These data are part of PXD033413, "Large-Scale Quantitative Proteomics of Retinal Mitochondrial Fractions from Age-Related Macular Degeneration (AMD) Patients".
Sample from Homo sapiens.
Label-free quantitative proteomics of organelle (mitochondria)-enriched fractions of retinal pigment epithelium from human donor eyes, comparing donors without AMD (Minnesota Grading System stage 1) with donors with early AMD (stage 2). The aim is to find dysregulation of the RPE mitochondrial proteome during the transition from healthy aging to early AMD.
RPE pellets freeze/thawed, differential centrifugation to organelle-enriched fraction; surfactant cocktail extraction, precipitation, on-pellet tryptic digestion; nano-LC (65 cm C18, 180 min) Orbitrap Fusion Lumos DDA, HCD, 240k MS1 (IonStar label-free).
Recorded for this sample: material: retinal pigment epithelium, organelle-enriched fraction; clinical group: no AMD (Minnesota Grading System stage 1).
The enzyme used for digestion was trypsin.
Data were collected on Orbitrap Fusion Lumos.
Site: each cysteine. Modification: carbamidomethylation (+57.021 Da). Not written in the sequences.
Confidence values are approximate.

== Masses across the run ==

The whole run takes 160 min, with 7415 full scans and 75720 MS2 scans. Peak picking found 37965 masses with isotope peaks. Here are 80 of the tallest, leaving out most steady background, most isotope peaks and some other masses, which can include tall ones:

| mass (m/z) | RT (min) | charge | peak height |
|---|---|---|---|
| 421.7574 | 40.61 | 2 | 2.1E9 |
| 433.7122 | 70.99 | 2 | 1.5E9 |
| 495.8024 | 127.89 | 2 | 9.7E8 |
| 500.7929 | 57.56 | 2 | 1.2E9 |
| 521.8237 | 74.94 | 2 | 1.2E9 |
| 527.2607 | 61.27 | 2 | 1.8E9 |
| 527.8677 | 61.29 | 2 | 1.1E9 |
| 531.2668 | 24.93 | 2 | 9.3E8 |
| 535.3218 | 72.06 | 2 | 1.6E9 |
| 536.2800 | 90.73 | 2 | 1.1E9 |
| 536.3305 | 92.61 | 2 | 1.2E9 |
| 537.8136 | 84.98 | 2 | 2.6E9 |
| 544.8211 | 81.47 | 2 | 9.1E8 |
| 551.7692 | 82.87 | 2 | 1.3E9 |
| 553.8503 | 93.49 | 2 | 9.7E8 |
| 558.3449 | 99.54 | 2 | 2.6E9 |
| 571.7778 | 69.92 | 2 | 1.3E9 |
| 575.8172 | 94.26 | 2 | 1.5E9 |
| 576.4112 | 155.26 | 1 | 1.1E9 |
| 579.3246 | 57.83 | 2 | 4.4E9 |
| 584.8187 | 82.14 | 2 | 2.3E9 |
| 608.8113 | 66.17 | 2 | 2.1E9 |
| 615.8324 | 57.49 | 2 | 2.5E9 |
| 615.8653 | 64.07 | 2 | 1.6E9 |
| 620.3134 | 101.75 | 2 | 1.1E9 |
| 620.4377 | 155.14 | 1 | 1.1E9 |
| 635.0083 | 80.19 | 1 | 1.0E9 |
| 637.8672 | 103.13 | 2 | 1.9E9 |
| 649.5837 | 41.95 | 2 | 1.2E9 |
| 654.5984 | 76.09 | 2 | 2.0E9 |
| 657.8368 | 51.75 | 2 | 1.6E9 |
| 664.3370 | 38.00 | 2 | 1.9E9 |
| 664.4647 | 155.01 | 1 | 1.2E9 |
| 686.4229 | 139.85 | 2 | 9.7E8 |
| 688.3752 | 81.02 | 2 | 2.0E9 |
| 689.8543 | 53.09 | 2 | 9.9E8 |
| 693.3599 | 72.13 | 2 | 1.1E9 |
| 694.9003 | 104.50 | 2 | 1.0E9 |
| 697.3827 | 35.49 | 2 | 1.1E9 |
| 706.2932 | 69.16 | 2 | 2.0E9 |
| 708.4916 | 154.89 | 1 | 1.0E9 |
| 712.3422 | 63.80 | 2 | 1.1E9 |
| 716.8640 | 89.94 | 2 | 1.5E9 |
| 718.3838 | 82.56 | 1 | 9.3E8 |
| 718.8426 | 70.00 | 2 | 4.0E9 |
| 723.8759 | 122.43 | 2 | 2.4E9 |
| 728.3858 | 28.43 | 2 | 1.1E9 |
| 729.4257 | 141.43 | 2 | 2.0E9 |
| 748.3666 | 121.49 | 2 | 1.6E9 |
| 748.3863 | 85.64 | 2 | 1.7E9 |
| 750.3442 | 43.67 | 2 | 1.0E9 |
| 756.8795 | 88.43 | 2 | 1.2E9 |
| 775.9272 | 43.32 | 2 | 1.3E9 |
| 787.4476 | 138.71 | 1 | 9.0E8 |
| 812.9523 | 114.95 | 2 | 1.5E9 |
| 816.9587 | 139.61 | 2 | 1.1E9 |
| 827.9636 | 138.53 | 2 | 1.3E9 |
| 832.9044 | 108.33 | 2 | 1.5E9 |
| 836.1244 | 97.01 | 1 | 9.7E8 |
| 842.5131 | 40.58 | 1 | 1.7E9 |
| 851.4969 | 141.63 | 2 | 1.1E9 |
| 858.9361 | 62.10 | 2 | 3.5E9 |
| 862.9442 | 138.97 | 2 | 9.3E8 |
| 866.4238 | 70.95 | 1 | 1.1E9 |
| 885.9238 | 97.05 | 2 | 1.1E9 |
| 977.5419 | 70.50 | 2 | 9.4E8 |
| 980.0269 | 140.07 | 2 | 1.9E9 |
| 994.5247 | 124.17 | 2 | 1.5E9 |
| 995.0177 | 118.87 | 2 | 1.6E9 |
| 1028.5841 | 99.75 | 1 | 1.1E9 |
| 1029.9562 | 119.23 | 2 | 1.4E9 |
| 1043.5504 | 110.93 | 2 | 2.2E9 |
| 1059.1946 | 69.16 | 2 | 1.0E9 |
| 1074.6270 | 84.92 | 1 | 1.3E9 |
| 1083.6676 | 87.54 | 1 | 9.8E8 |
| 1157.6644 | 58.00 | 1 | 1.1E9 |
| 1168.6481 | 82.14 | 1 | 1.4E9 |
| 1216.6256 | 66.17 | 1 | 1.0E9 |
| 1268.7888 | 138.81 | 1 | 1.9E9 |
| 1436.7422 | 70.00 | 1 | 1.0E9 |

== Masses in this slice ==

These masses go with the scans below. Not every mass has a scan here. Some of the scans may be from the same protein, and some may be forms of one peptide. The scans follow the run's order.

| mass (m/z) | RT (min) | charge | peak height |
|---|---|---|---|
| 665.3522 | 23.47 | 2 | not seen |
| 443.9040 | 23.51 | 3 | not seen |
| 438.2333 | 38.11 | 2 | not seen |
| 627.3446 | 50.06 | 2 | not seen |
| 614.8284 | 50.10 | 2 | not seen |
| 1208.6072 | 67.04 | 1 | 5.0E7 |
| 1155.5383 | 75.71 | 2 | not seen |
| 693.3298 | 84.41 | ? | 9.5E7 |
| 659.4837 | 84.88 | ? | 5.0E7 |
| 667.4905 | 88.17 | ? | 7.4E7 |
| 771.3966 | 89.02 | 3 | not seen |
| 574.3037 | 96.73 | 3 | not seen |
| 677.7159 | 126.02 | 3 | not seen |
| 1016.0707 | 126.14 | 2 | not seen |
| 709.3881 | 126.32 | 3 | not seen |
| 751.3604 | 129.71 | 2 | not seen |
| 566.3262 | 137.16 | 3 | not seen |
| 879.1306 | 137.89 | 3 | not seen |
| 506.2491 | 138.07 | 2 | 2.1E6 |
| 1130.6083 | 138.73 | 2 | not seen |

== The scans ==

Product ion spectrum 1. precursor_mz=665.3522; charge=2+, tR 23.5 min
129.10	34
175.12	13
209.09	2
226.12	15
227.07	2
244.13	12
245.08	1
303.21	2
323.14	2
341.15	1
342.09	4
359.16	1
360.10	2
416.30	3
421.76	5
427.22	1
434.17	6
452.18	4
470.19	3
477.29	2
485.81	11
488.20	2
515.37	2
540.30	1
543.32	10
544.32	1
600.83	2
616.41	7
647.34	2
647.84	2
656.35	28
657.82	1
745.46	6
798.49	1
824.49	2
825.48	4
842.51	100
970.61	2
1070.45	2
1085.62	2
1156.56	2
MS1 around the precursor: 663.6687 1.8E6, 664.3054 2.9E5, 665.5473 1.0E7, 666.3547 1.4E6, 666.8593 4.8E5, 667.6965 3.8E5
Matched peaks: y1 +R 175.12; y2 +K 303.21; y3 +I 416.30; y4 +V 515.37; y5 +T 616.41; y6 +E 745.46; y7 +P 842.51; y7^2 421.76; y8 +K 970.61; y8^2 485.81; y9^2 +D 543.32; y10^2 +D 600.83; b2 +ED 245.08; b3 +D 360.10; b4 +K 488.20; y7-H2O 824.49; y7-NH3 825.48; y8-NH3^2 477.29; b2-H2O 227.07; b3-H2O 342.09; b4-H2O 470.19; p-H2O^2 656.35; int(DK) 244.13; int(DDK) 359.16; int(PETV) 427.22; int(PETVI) 540.30
What it could be: {"EDDKPETVIKR": "99%"}
From: GTP:AMP phosphotransferase AK3, mitochondrial (AK3, Q9UIJ7)

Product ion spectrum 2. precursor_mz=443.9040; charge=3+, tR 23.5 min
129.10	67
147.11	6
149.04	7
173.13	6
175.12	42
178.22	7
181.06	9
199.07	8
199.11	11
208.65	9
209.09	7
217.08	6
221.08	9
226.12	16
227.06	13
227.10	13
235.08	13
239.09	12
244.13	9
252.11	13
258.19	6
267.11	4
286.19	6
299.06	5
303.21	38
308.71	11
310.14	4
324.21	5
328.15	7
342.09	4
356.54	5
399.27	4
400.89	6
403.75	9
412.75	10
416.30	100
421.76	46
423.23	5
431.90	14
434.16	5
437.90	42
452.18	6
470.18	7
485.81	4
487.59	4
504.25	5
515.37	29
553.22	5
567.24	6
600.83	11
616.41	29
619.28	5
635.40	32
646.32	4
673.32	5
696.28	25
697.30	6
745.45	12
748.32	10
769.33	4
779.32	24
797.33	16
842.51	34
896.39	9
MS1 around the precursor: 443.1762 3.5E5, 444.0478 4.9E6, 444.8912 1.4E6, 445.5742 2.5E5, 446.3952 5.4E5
The same neutral mass as scan 1, in a different charge state and at about the same time. Shared peaks include scan 1's y3, y4, y5, y6, y7, y7^2, y8^2 and y10^2.
Matched peaks: y1 +R 175.12; y2 +K 303.21; y3 +I 416.30; y3^2 208.65; y4 +V 515.37; y4^2 258.19; y5 +T 616.41; y5^2 308.71; y6 +E 745.45; y7 +P 842.51; y7^2 421.76; y8^2 +K 485.81; y8^3 324.21; y10^2 +DD 600.83; y10^3 400.89; y2-NH3 286.19; y3-NH3 399.27; y7-H2O^2 412.75; b2-H2O 227.06; b3-H2O 342.09; b4-H2O 470.18; b5-H2O 567.24; b6-H2O 696.28; b7-H2O 797.33; b8-H2O 896.39; a2 217.08; p-H2O^3 437.90; int(PE-CO) 199.11; int(PE-H2O) 209.09; int(PE) 227.10; int(DK) 244.13; int(PET-H2O) 310.14; int(PET) 328.15
What it could be: {"EDDKPETVIKR": "99%"}
From: GTP:AMP phosphotransferase AK3, mitochondrial (AK3, Q9UIJ7)

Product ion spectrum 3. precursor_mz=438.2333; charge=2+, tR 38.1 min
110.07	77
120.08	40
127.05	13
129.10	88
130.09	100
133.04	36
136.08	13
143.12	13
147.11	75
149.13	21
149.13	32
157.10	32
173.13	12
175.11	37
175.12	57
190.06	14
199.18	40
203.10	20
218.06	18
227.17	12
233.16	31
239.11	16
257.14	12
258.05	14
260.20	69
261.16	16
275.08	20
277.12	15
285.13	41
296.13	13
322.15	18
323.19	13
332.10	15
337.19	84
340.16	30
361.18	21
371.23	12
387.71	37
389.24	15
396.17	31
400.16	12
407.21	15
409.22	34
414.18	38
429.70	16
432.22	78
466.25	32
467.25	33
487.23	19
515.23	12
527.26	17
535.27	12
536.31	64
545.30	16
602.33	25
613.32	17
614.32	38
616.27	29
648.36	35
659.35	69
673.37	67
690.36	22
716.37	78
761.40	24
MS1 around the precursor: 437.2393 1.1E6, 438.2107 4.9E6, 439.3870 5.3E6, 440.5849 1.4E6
Matched peaks: y1 +K 147.11; y2 +L 260.20; y3 +E 389.24; y4 +F 536.31; y5 +H 673.37; y5^2 337.19; y6^2 +T 387.71; b2 +TT 203.10; b3 +H 340.16; b4 +F 487.23; b5 +E 616.27; y1-H2O 129.10; y1-NH3 130.09; y3-H2O 371.23; b3-H2O 322.15; a2 175.11; int(HFE-H2O) 396.17; int(HFE) 414.18; int(HFEL) 527.26; imm(H) 110.07; imm(F) 120.08
What it could be: {"TTHFELK": "99%"}
From: GTP:AMP phosphotransferase AK3, mitochondrial (AK3, Q9UIJ7)

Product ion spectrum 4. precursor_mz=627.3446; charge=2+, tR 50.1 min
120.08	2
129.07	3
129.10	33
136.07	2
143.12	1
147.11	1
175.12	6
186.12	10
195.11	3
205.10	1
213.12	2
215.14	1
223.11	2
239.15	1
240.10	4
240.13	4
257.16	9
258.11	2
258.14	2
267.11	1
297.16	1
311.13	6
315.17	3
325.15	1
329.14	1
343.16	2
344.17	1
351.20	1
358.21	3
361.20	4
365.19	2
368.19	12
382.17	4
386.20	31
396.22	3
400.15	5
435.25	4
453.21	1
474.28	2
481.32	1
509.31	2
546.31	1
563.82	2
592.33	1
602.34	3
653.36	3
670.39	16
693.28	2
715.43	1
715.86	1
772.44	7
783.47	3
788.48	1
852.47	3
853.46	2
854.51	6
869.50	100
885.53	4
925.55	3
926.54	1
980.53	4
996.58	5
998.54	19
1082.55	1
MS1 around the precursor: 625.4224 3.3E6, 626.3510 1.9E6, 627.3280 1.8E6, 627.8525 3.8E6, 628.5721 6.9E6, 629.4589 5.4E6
Matched peaks: y1 +R 175.12; y6 670.39; y7 +L 783.47; y8 +A 854.51; y9 +A 925.55; y10 +A 996.58; b2 +EQ 258.11; b3 +A 329.14; y3-NH3 358.21; y6-NH3 653.36; b2-H2O 240.10; b3-H2O 311.13; b4-H2O 382.17; b5-H2O 453.21
What it could be: {"EQAAALPPTLSR": "99%"}
From: Spectrin beta chain, non-erythrocytic 2 (SPTBN2, O15020)
Probably mixed in: AGKEPGLQIWR, 2+, precursor 627.85. Ions: b2 129.07; b3 257.16; y2 361.20; b4 386.20; y3 474.28; y4 602.34; y5 715.43; y6 772.44; y7 869.50; y8 998.54

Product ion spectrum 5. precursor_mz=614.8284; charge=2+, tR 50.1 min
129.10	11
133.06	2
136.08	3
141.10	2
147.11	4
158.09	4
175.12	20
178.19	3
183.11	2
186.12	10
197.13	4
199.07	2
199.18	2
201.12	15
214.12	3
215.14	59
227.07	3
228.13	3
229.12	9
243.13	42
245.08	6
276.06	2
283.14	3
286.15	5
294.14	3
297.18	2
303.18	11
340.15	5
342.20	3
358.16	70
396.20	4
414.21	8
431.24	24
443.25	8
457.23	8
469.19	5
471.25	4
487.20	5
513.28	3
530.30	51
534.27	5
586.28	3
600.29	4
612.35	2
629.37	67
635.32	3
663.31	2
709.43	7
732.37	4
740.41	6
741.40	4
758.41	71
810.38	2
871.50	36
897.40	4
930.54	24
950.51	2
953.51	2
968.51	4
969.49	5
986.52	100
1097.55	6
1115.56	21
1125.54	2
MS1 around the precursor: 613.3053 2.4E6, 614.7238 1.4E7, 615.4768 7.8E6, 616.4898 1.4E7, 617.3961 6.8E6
Matched peaks: y1 +R 175.12; y2 +Q 303.18; y3 +Q 431.24; y4 +V 530.30; y5 +V 629.37; y6 +E 758.41; y7 +L 871.50; y8 +D 986.52; y9 +E 1115.56; b2 +LE 243.13; b3 +D 358.16; b4 +L 471.25; b5 +E 600.29; y1-NH3 158.09; y2-NH3 286.15; y3-NH3 414.21; y4-NH3 513.28; y5-NH3 612.35; y6-H2O 740.41; y8-H2O 968.51; y8-NH3 969.49; y9-H2O 1097.55; b3-H2O 340.15; a2 215.14; a4 443.25; int(DL-CO) 201.12; int(ED-H2O) 227.07; int(VQ) 228.13; int(DL) 229.12; int(ED) 245.08; int(LEV) 342.20; int(DLEV) 457.23; int(EDLE) 487.20
What it could be: {"LEDLEVVQQR": "99%"}
From: Spectrin beta chain, non-erythrocytic 2 (SPTBN2, O15020)

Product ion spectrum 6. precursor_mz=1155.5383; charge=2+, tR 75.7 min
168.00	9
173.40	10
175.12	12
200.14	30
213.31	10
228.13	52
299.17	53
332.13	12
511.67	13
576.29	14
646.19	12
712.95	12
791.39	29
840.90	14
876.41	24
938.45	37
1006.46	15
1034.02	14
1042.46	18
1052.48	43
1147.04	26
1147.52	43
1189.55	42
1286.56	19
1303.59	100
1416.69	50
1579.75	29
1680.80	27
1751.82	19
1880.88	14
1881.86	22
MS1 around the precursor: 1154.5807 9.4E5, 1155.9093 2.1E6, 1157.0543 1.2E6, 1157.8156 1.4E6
Matched peaks: y1 +R 175.12; y4 +QCL 576.29; y6 +SQ 791.39; y7 +F 938.45; y8 +N 1052.48; y9 +H 1189.55; y10 +N 1303.59; y11 +I 1416.69; y12 +Y 1579.75; y13 +T 1680.80; y13^2 840.90; y14 +A 1751.82; y14^2 876.41; y15 +E 1880.88; y16^2 +M 1006.46; b2 +NL 228.13; b3 +A 299.17; y10-NH3 1286.56; a2 200.14; p-NH3^2 1147.04; int(AME) 332.13; y15 iso1 1881.86
What it could be: {"NLAMEATYINHNFSQQCLR": "99%"}
From: Eukaryotic translation initiation factor 3 subunit D (EIF3D, O15371)

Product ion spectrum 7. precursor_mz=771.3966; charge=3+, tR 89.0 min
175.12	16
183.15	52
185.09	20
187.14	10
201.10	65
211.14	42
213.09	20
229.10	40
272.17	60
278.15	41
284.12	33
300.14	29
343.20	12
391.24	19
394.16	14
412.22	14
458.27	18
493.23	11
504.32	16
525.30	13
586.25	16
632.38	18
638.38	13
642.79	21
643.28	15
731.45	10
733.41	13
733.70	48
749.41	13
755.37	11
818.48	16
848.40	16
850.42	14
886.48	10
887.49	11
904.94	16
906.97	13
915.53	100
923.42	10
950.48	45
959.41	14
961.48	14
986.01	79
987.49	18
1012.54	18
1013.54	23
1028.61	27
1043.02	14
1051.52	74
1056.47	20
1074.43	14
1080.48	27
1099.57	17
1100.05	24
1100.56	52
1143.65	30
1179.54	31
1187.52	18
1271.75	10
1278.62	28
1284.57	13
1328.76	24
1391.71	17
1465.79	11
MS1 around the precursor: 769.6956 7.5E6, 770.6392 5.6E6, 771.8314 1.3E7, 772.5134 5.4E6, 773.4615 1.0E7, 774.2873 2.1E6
Matched peaks: y2 +MK 278.15; y3 +L 391.24; y4 +L 504.32; y5 +Q 632.38; y6 +V 731.45; y7 +S 818.48; y8 +P 915.53; y8^2 458.27; y9 +L 1028.61; y10 +D 1143.65; y11 +K 1271.75; y12 +G 1328.76; y13^2 +H 733.41; y16^2 +SME 906.97; y17^2 +S 950.48; y18^2 +A 986.01; y19^2 +M 1051.52; y20^2 +P 1100.05; y20^3 733.70; b2 +LP 211.14; b12 1284.57; b12^2 642.79; b17^2 904.94; b18^2 +L 961.48; y19-NH3^2 1043.02; a2 183.15; int(PS) 185.09; int(PM-CO) 201.10; int(PM) 229.10; int(PMA) 300.14; int(PSVQ) 412.22; int(PSVQL) 525.30; int(PSVQLL) 638.38; y20^2 iso1 1100.56
What it could be: {"LPMASSMEHGKDLPSVQLLMK": "99%"}
From: Spectrin beta chain, non-erythrocytic 2 (SPTBN2, O15020)

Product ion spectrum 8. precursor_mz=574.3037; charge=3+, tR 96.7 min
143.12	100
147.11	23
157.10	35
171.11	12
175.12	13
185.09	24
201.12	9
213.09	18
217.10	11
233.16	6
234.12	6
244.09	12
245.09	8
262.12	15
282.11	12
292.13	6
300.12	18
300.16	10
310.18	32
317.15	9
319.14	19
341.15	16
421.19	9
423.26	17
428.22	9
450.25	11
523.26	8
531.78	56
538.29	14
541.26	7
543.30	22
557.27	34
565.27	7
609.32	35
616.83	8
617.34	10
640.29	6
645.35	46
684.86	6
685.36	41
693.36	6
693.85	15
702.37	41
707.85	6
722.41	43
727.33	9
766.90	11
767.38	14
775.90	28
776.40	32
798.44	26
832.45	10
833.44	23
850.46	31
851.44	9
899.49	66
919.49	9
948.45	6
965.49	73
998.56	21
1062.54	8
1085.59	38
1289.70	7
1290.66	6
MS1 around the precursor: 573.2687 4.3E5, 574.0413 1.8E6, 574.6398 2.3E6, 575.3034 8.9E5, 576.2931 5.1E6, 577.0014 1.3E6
Matched peaks: y1 +R 175.12; y4 +D(-h2o)GV 428.22; y5 +E 557.27; y6 +K 685.36; y7 +L 798.44; y8 +T 899.49; y8^2 450.25; y9 +V 998.56; y10 +S 1085.59; y10^2 543.30; y11^2 +F 616.83; y12 +G 1289.70; y12^2 645.35; y13^2 +N 702.37; y14^2 +F 775.90; y15^2 +I 832.45; b2 +GI 171.11; y13-H2O^2 693.36; y13-NH3^2 693.85; y14-H2O^2 766.90; y14-NH3^2 767.38; a2 143.12; int(GV) 157.10; int(VT) 201.12; int(FN-CO) 234.12; int(FN) 262.12; int(GFS) 292.13; int(FNG) 319.14; y14^2 iso1 776.40
What it could be: {"GIFNGFSVTLKED(-h2o)GVR": "80%"}
From: Solute carrier family 25 member 3 (SLC25A3, Q00325), if the peptide is right

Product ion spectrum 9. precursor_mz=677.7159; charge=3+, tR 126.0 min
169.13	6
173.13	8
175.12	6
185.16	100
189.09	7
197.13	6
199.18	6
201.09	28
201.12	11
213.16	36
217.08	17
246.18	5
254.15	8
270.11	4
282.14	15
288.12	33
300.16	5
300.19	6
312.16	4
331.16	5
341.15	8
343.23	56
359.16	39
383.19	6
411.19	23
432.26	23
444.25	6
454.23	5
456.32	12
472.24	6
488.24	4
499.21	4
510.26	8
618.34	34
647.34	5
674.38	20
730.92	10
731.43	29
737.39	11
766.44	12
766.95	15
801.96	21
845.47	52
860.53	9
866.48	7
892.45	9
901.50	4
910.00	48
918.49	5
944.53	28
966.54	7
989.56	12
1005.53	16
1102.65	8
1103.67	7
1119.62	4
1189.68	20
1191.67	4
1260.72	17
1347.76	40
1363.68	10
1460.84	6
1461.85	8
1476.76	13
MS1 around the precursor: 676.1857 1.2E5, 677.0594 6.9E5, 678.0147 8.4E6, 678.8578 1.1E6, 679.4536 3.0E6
Matched peaks: y2 +VK 246.18; y3 +P 343.23; y4 +I 456.32; y7 +KFE 860.53; y8 +E 989.56; y9 +L 1102.65; y10 +S 1189.68; y11 +A 1260.72; y12 +S 1347.76; y12^2 674.38; y13 +I 1460.84; y13^2 730.92; y14^2 +A 766.44; y15^2 +A 801.96; y16^2 +E 866.48; y17^2 +S 910.00; y18^2 +L 966.54; b2 +VL 213.16; b3 +S 300.19; y17-NH3^2 901.50; a2 185.16; int(PV-CO) 169.13; int(LS-CO) 173.13; int(SE-CO) 189.09; int(PV) 197.13; int(EA) 201.09; int(LS) 201.12; int(SE) 217.08; int(SEA-H2O) 270.11; int(SEA) 288.12; int(SEAA) 359.16; y14^2 iso1 766.95
What it could be: {"VLSEAAISASLEKFEIPVK": "99%"}
From: Fatty acid CoA ligase Acsl3 (ACSL3, O95573)

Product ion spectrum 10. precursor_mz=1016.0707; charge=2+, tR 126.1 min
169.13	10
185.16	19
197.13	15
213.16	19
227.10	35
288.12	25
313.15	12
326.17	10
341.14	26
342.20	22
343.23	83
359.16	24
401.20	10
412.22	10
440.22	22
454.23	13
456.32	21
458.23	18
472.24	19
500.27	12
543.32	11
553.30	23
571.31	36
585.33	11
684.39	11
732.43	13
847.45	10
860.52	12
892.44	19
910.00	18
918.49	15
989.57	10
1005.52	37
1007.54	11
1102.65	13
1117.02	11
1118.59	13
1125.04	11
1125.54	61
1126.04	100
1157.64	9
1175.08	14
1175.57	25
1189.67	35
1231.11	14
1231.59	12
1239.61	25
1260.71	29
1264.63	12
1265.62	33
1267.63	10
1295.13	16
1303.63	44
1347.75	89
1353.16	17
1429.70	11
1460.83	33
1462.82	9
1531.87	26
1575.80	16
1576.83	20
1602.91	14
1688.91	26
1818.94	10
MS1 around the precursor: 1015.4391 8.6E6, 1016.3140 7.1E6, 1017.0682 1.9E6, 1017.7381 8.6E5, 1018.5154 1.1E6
The same neutral mass as scan 9, at another charge and at about the same time. Shared peaks include scan 9's y7, y8, y9, y10, y11, y12, y13 and y17^2.
Matched peaks: y3 +PVK 343.23; y4 +I 456.32; y6 +FE 732.43; y7 +K 860.52; y8 +E 989.57; y9 +L 1102.65; y10 +S 1189.67; y11 +A 1260.71; y12 +S 1347.75; y13 +I 1460.83; y14 +A 1531.87; y15 +A 1602.91; y17^2 +SE 910.00; b2 +VL 213.16; b5 +SEA 500.27; b6 +A 571.31; b7 +I 684.39; b15 1575.80; b16 +I 1688.91; y9-NH3^2 543.32; b6-H2O 553.30; a2 185.16; p-NH3^2 1007.54; int(PV-CO) 169.13; int(PV) 197.13; int(SEA) 288.12; int(SEAA) 359.16; int(LSEA) 401.20
What it could be: {"VLSEAAISASLEKFEIPVK": "99%"}
From: Fatty acid CoA ligase Acsl3 (ACSL3, O95573)

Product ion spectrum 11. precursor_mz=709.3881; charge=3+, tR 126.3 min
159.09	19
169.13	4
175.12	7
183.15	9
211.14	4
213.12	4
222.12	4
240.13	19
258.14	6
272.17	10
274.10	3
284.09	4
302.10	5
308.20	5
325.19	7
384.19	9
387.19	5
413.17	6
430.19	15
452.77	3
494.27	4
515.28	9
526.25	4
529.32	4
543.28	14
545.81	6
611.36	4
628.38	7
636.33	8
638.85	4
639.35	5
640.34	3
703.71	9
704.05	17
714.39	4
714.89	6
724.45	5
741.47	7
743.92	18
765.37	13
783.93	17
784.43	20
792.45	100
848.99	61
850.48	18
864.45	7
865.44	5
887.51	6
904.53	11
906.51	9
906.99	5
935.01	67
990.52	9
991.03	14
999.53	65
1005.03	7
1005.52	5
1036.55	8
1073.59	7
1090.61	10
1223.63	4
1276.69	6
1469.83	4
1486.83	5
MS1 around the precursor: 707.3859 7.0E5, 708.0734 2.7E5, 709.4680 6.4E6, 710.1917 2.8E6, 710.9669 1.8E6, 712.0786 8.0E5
Matched peaks: y1 +R 175.12; y2 +P 272.17; y4 +TR 529.32; y5 +V 628.38; y6 +I 741.47; y7 +Y 904.53; y7^2 452.77; y8 +W 1090.61; y8^2 545.81; y9 +W 1276.69; y9^2 638.85; y11 +PL 1486.83; y11^2 743.92; y12^2 +P 792.45; y13^2 +L 848.99; y14^2 +D 906.51; y15^2 +G 935.01; y16^2 +E 999.53; b2 +KE 258.14; b4 +GD 430.19; b5 +L 543.28; b6 +P 640.34; b8 +PL 850.48; b9 +W 1036.55; y5-NH3 611.36; y6-NH3 724.45; y7-NH3 887.51; y8-NH3 1073.59; y12-NH3^2 783.93; y16-H2O^2 990.52; y16-NH3^2 991.03; b2-H2O 240.13; b4-NH3 413.17; b5-NH3 526.25; a5 515.28; p-NH3^3 703.71; int(LP-CO) 183.15; int(LP) 211.14; int(EGD-H2O) 284.09; int(EGD) 302.10; int(LPP) 308.20; int(PPLW) 494.27; imm(W) 159.09; y9^2 iso1 639.35; p-NH3^3 iso1 704.05; y12-NH3^2 iso1 784.43
What it could be: {"KEGDLPPLWWYIVTRPR": "99%"}
From: NADH dehydrogenase [ubiquinone] 1 beta subcomplex subunit 9 (NDUFB9, Q9Y6M9)

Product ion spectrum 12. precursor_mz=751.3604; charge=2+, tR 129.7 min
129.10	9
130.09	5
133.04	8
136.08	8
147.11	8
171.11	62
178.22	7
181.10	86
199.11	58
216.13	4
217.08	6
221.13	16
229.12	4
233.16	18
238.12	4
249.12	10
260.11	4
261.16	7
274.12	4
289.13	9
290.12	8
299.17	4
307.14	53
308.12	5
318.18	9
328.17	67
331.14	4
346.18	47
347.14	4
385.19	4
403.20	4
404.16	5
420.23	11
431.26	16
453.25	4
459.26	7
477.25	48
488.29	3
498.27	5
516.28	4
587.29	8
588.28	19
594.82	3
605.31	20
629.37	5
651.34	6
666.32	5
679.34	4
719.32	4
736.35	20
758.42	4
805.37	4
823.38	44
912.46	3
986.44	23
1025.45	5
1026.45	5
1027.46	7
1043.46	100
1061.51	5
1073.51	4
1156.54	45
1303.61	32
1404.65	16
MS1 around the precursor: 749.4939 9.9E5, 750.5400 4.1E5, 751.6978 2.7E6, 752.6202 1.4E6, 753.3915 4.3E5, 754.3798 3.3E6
Matched peaks: y1 +K 147.11; y2 +C 307.14; y3 +L 420.23; y4 +G 477.25; y5 +Q 605.31; y6 +M 736.35; y7 +S 823.38; y8 +Y 986.44; y9 +G 1043.46; y10 +L 1156.54; y11 +F 1303.61; y12 +T 1404.65; b2 +PT 199.11; b3 +F 346.18; b4 +L 459.26; b5 +G 516.28; b6 +Y 679.34; y1-H2O 129.10; y1-NH3 130.09; y2-H2O 289.13; y2-NH3 290.12; y3-NH3 403.20; y5-NH3 588.28; y6-NH3 719.32; y7-H2O 805.37; y9-H2O 1025.45; y9-NH3 1026.45; b2-H2O 181.10; b3-H2O 328.17; b5-H2O 498.27; a2 171.11; a3 318.18; a4 431.26; a5 488.29; a6 651.34; int(TF-CO) 221.13; int(FL-CO) 233.16; int(TF) 249.12; int(MQ) 260.11; int(FL) 261.16; int(LC) 274.12; int(QGL) 299.17; int(GYS) 308.12; int(GLC) 331.14; int(SMQ) 347.14; int(SMQG) 404.16; imm(C(cam)) 133.04; imm(Y) 136.08
What it could be: {"PTFLGYSMQGLCK": "99%"}
From: Solute carrier family 25 member 3 (SLC25A3, Q00325)

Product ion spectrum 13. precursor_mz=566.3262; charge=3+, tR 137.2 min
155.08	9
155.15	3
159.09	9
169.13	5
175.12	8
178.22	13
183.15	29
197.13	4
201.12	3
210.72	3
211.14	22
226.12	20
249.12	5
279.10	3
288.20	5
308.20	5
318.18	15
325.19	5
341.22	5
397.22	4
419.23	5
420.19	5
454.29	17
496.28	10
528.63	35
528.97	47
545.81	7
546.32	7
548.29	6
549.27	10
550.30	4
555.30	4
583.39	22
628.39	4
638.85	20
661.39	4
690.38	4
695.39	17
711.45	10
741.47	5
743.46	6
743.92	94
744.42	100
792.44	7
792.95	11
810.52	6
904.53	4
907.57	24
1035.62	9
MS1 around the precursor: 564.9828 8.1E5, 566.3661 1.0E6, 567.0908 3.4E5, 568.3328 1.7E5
Compared with scan 11, this peptide measures about 429.19 Da lighter. Recurring here: scan 11's y1, y5, y6, y7, y8^2, y9^2, y11^2 and y12^2.
Matched peaks: y1 +R 175.12; y5 628.39; y6 +I 741.47; y7 +Y 904.53; y8^2 +W 545.81; y9^2 +W 638.85; y10^2 +L 695.39; y11^2 +P 743.92; y11^3 496.28; y12^2 +P 792.44; y12^3 528.63; b2 +LP 211.14; b3 +P 308.20; a2 183.15; int(PLW) 397.22; imm(W) 159.09; y12^3 iso1 528.97; y11^2 iso1 744.42
What it could be: {"LPPLWWYIVTRPR": "99%"}
From: NADH dehydrogenase [ubiquinone] 1 beta subcomplex subunit 9 (NDUFB9, Q9Y6M9)

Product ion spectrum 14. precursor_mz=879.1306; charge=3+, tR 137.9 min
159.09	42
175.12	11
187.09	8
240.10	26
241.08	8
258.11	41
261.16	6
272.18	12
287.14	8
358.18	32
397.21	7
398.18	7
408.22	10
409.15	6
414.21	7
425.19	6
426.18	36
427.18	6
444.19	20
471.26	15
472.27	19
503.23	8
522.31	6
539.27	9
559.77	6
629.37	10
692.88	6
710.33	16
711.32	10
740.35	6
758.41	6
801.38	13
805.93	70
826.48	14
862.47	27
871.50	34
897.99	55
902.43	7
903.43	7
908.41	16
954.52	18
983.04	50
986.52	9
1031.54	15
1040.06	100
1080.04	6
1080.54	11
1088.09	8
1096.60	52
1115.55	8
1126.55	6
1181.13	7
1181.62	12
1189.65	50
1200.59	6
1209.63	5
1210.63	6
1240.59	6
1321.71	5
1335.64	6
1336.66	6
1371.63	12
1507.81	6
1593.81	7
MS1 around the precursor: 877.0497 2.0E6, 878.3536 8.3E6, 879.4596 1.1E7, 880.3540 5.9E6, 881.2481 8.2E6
Compared with scan 5, the neutral mass is about 1406.73 Da heavier. The peaks in common include that scan's y1, y5, y6, y7 and y8.
Matched peaks: y1 +R 175.12; y5 629.37; y6 +E 758.41; y7 +L 871.50; y8 +D 986.52; y11^2 +RLE 692.88; y13^2 +PE 805.93; y14^2 +L 862.47; y15^2 +A 897.99; y16^2 +L 954.52; y17^2 +G 983.04; y18^2 +N 1040.06; y19^2 +L 1096.60; y20^2 +W 1189.65; b2 +EQ 258.11; b3 +W 444.19; y3-NH3 414.21; y10-H2O 1210.63; y13-NH3 1593.81; y18-NH3^2 1031.54; y19-NH3^2 1088.09; y20-NH3^2 1181.13; b2-H2O 240.10; b2-NH3 241.08; b3-H2O 426.18; b6-H2O 710.33; imm(W) 159.09; y20-NH3^2 iso1 1181.62
What it could be: {"EQWLNGLALPERLEDLEVVQQR": "99%"}
From: Spectrin beta chain, non-erythrocytic 2 (SPTBN2, O15020)

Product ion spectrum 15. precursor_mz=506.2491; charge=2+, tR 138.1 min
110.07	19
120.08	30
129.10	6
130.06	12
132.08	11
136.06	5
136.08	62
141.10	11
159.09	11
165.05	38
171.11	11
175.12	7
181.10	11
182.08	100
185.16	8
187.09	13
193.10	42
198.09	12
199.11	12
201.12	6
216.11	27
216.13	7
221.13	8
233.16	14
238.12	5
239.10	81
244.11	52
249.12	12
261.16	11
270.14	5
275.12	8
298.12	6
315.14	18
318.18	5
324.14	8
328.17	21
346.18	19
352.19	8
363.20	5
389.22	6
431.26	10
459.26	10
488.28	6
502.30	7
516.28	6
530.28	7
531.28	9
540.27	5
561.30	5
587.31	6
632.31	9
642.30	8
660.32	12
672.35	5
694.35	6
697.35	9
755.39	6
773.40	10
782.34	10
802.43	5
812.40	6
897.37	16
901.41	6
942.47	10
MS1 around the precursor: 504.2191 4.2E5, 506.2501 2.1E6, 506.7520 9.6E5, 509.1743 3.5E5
Matched peaks: y1 +Y 182.08; y2 +G 239.10; y3 +L 352.19; y6 +PTF 697.35; b2 +GW 244.11; b3 +A 315.14; b6 +PTF 660.32; b7 +L 773.40; b6-H2O 642.30; b7-H2O 755.39; b8-H2O 812.40; a2 216.11; a6 632.31; int(LG) 171.11; int(PT-H2O) 181.10; int(PT) 199.11; int(TF-CO) 221.13; int(FL-CO) 233.16; int(TF) 249.12; int(FL) 261.16; int(APT) 270.14; int(FLG) 318.18; int(PTF-H2O) 328.17; int(PTF) 346.18; int(PTFL) 459.26; int(PTFLG) 516.28; imm(F) 120.08; imm(Y) 136.08; imm(W) 159.09
What it could be: {"GWAPTFLGY": "98%"}
From: Solute carrier family 25 member 3 (SLC25A3, Q00325)

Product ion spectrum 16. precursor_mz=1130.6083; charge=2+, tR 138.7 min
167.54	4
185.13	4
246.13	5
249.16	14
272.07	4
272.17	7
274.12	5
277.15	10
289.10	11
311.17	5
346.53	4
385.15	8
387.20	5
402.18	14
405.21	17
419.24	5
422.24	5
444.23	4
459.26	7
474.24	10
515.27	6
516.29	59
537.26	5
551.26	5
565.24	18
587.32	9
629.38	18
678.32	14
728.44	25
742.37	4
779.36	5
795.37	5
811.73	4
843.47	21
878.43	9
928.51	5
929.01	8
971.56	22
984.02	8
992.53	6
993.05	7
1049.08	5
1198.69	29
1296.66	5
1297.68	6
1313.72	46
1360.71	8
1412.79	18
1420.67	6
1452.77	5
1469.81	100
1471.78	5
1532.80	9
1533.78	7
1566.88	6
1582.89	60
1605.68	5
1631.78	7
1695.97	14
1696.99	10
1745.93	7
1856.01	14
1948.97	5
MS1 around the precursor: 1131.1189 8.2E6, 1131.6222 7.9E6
Matched peaks: y2 +PR 272.17; y3 +F 419.24; y4 +P 516.29; y5 +I 629.38; y6 +V 728.44; y7 +D 843.47; y8 +K 971.56; y10 +NI 1198.69; y11 +D 1313.72; y12 +V 1412.79; y13 +G 1469.81; y14 +L 1582.89; y15 +I 1695.97; y16 +C 1856.01; y16^2 928.51; y17^2 +Q 992.53; y18^2 +L 1049.08; b2 +YL 277.15; b3 +Q 405.21; b4 +C 565.24; b5 +I 678.32; y13-NH3 1452.77; y17-NH3^2 984.02; b3-H2O 387.20; a2 249.16; int(CI-CO) 246.13; int(CI) 274.12; int(QC) 289.10; int(LQC) 402.18; int(CILG) 444.23; int(LQCI) 515.27; y16^2 iso1 929.01
What it could be: {"YLQCILGVDNIKDVIPFPR": "99%"}
From: Asparaginyl-tRNA synthetase (NARS2, Q96I59)

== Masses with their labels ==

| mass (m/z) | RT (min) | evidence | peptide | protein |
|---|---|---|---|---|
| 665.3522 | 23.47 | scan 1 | EDDKPETVIKR | AK3 |
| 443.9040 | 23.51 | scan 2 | EDDKPETVIKR | AK3 |
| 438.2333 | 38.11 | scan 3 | TTHFELK | AK3 |
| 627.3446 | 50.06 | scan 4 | EQAAALPPTLSR | SPTBN2 |
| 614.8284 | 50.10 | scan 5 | LEDLEVVQQR | SPTBN2 |
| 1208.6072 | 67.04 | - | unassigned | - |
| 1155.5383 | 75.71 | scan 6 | NLAMEATYINHNFSQQCLR | EIF3D |
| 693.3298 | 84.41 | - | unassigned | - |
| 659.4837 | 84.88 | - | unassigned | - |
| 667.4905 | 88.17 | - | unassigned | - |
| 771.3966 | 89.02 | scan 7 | LPMASSMEHGKDLPSVQLLMK | SPTBN2 |
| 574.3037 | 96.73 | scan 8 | GIFNGFSVTLKED(-h2o)GVR (uncertain) | SLC25A3, if the peptide is right |
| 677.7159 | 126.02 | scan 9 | VLSEAAISASLEKFEIPVK | ACSL3 |
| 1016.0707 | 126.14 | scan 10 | VLSEAAISASLEKFEIPVK | ACSL3 |
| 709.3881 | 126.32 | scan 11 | KEGDLPPLWWYIVTRPR | NDUFB9 |
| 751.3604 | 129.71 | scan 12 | PTFLGYSMQGLCK | SLC25A3 |
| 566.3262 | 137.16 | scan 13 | LPPLWWYIVTRPR | NDUFB9 |
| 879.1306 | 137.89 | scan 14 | EQWLNGLALPERLEDLEVVQQR | SPTBN2 |
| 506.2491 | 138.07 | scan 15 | GWAPTFLGY | SLC25A3 |
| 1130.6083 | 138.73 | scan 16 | YLQCILGVDNIKDVIPFPR | NARS2 |

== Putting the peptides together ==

- Scans 1, 2 and 3: 2 peptides of GTP:AMP phosphotransferase AK3, mitochondrial (AK3, Q9UIJ7). These scans cover residues 28-34 and 162-172 of its 227 residues.
- Scans 4, 5, 7 and 14: 4 peptides of Spectrin beta chain, non-erythrocytic 2 (SPTBN2, O15020). These scans cover residues 808-819, 872-893 and 1508-1528 of its 2390 residues.
- Scans 11 and 13: 2 peptides of NADH dehydrogenase [ubiquinone] 1 beta subcomplex subunit 9 (NDUFB9, Q9Y6M9). These scans cover residues 159-175 of its 179 residues.
- Scans 12 and 15: 2 peptides of Solute carrier family 25 member 3 (SLC25A3, Q00325). These scans cover residues 122-137 of its 362 residues. Scan 8 may belong here too.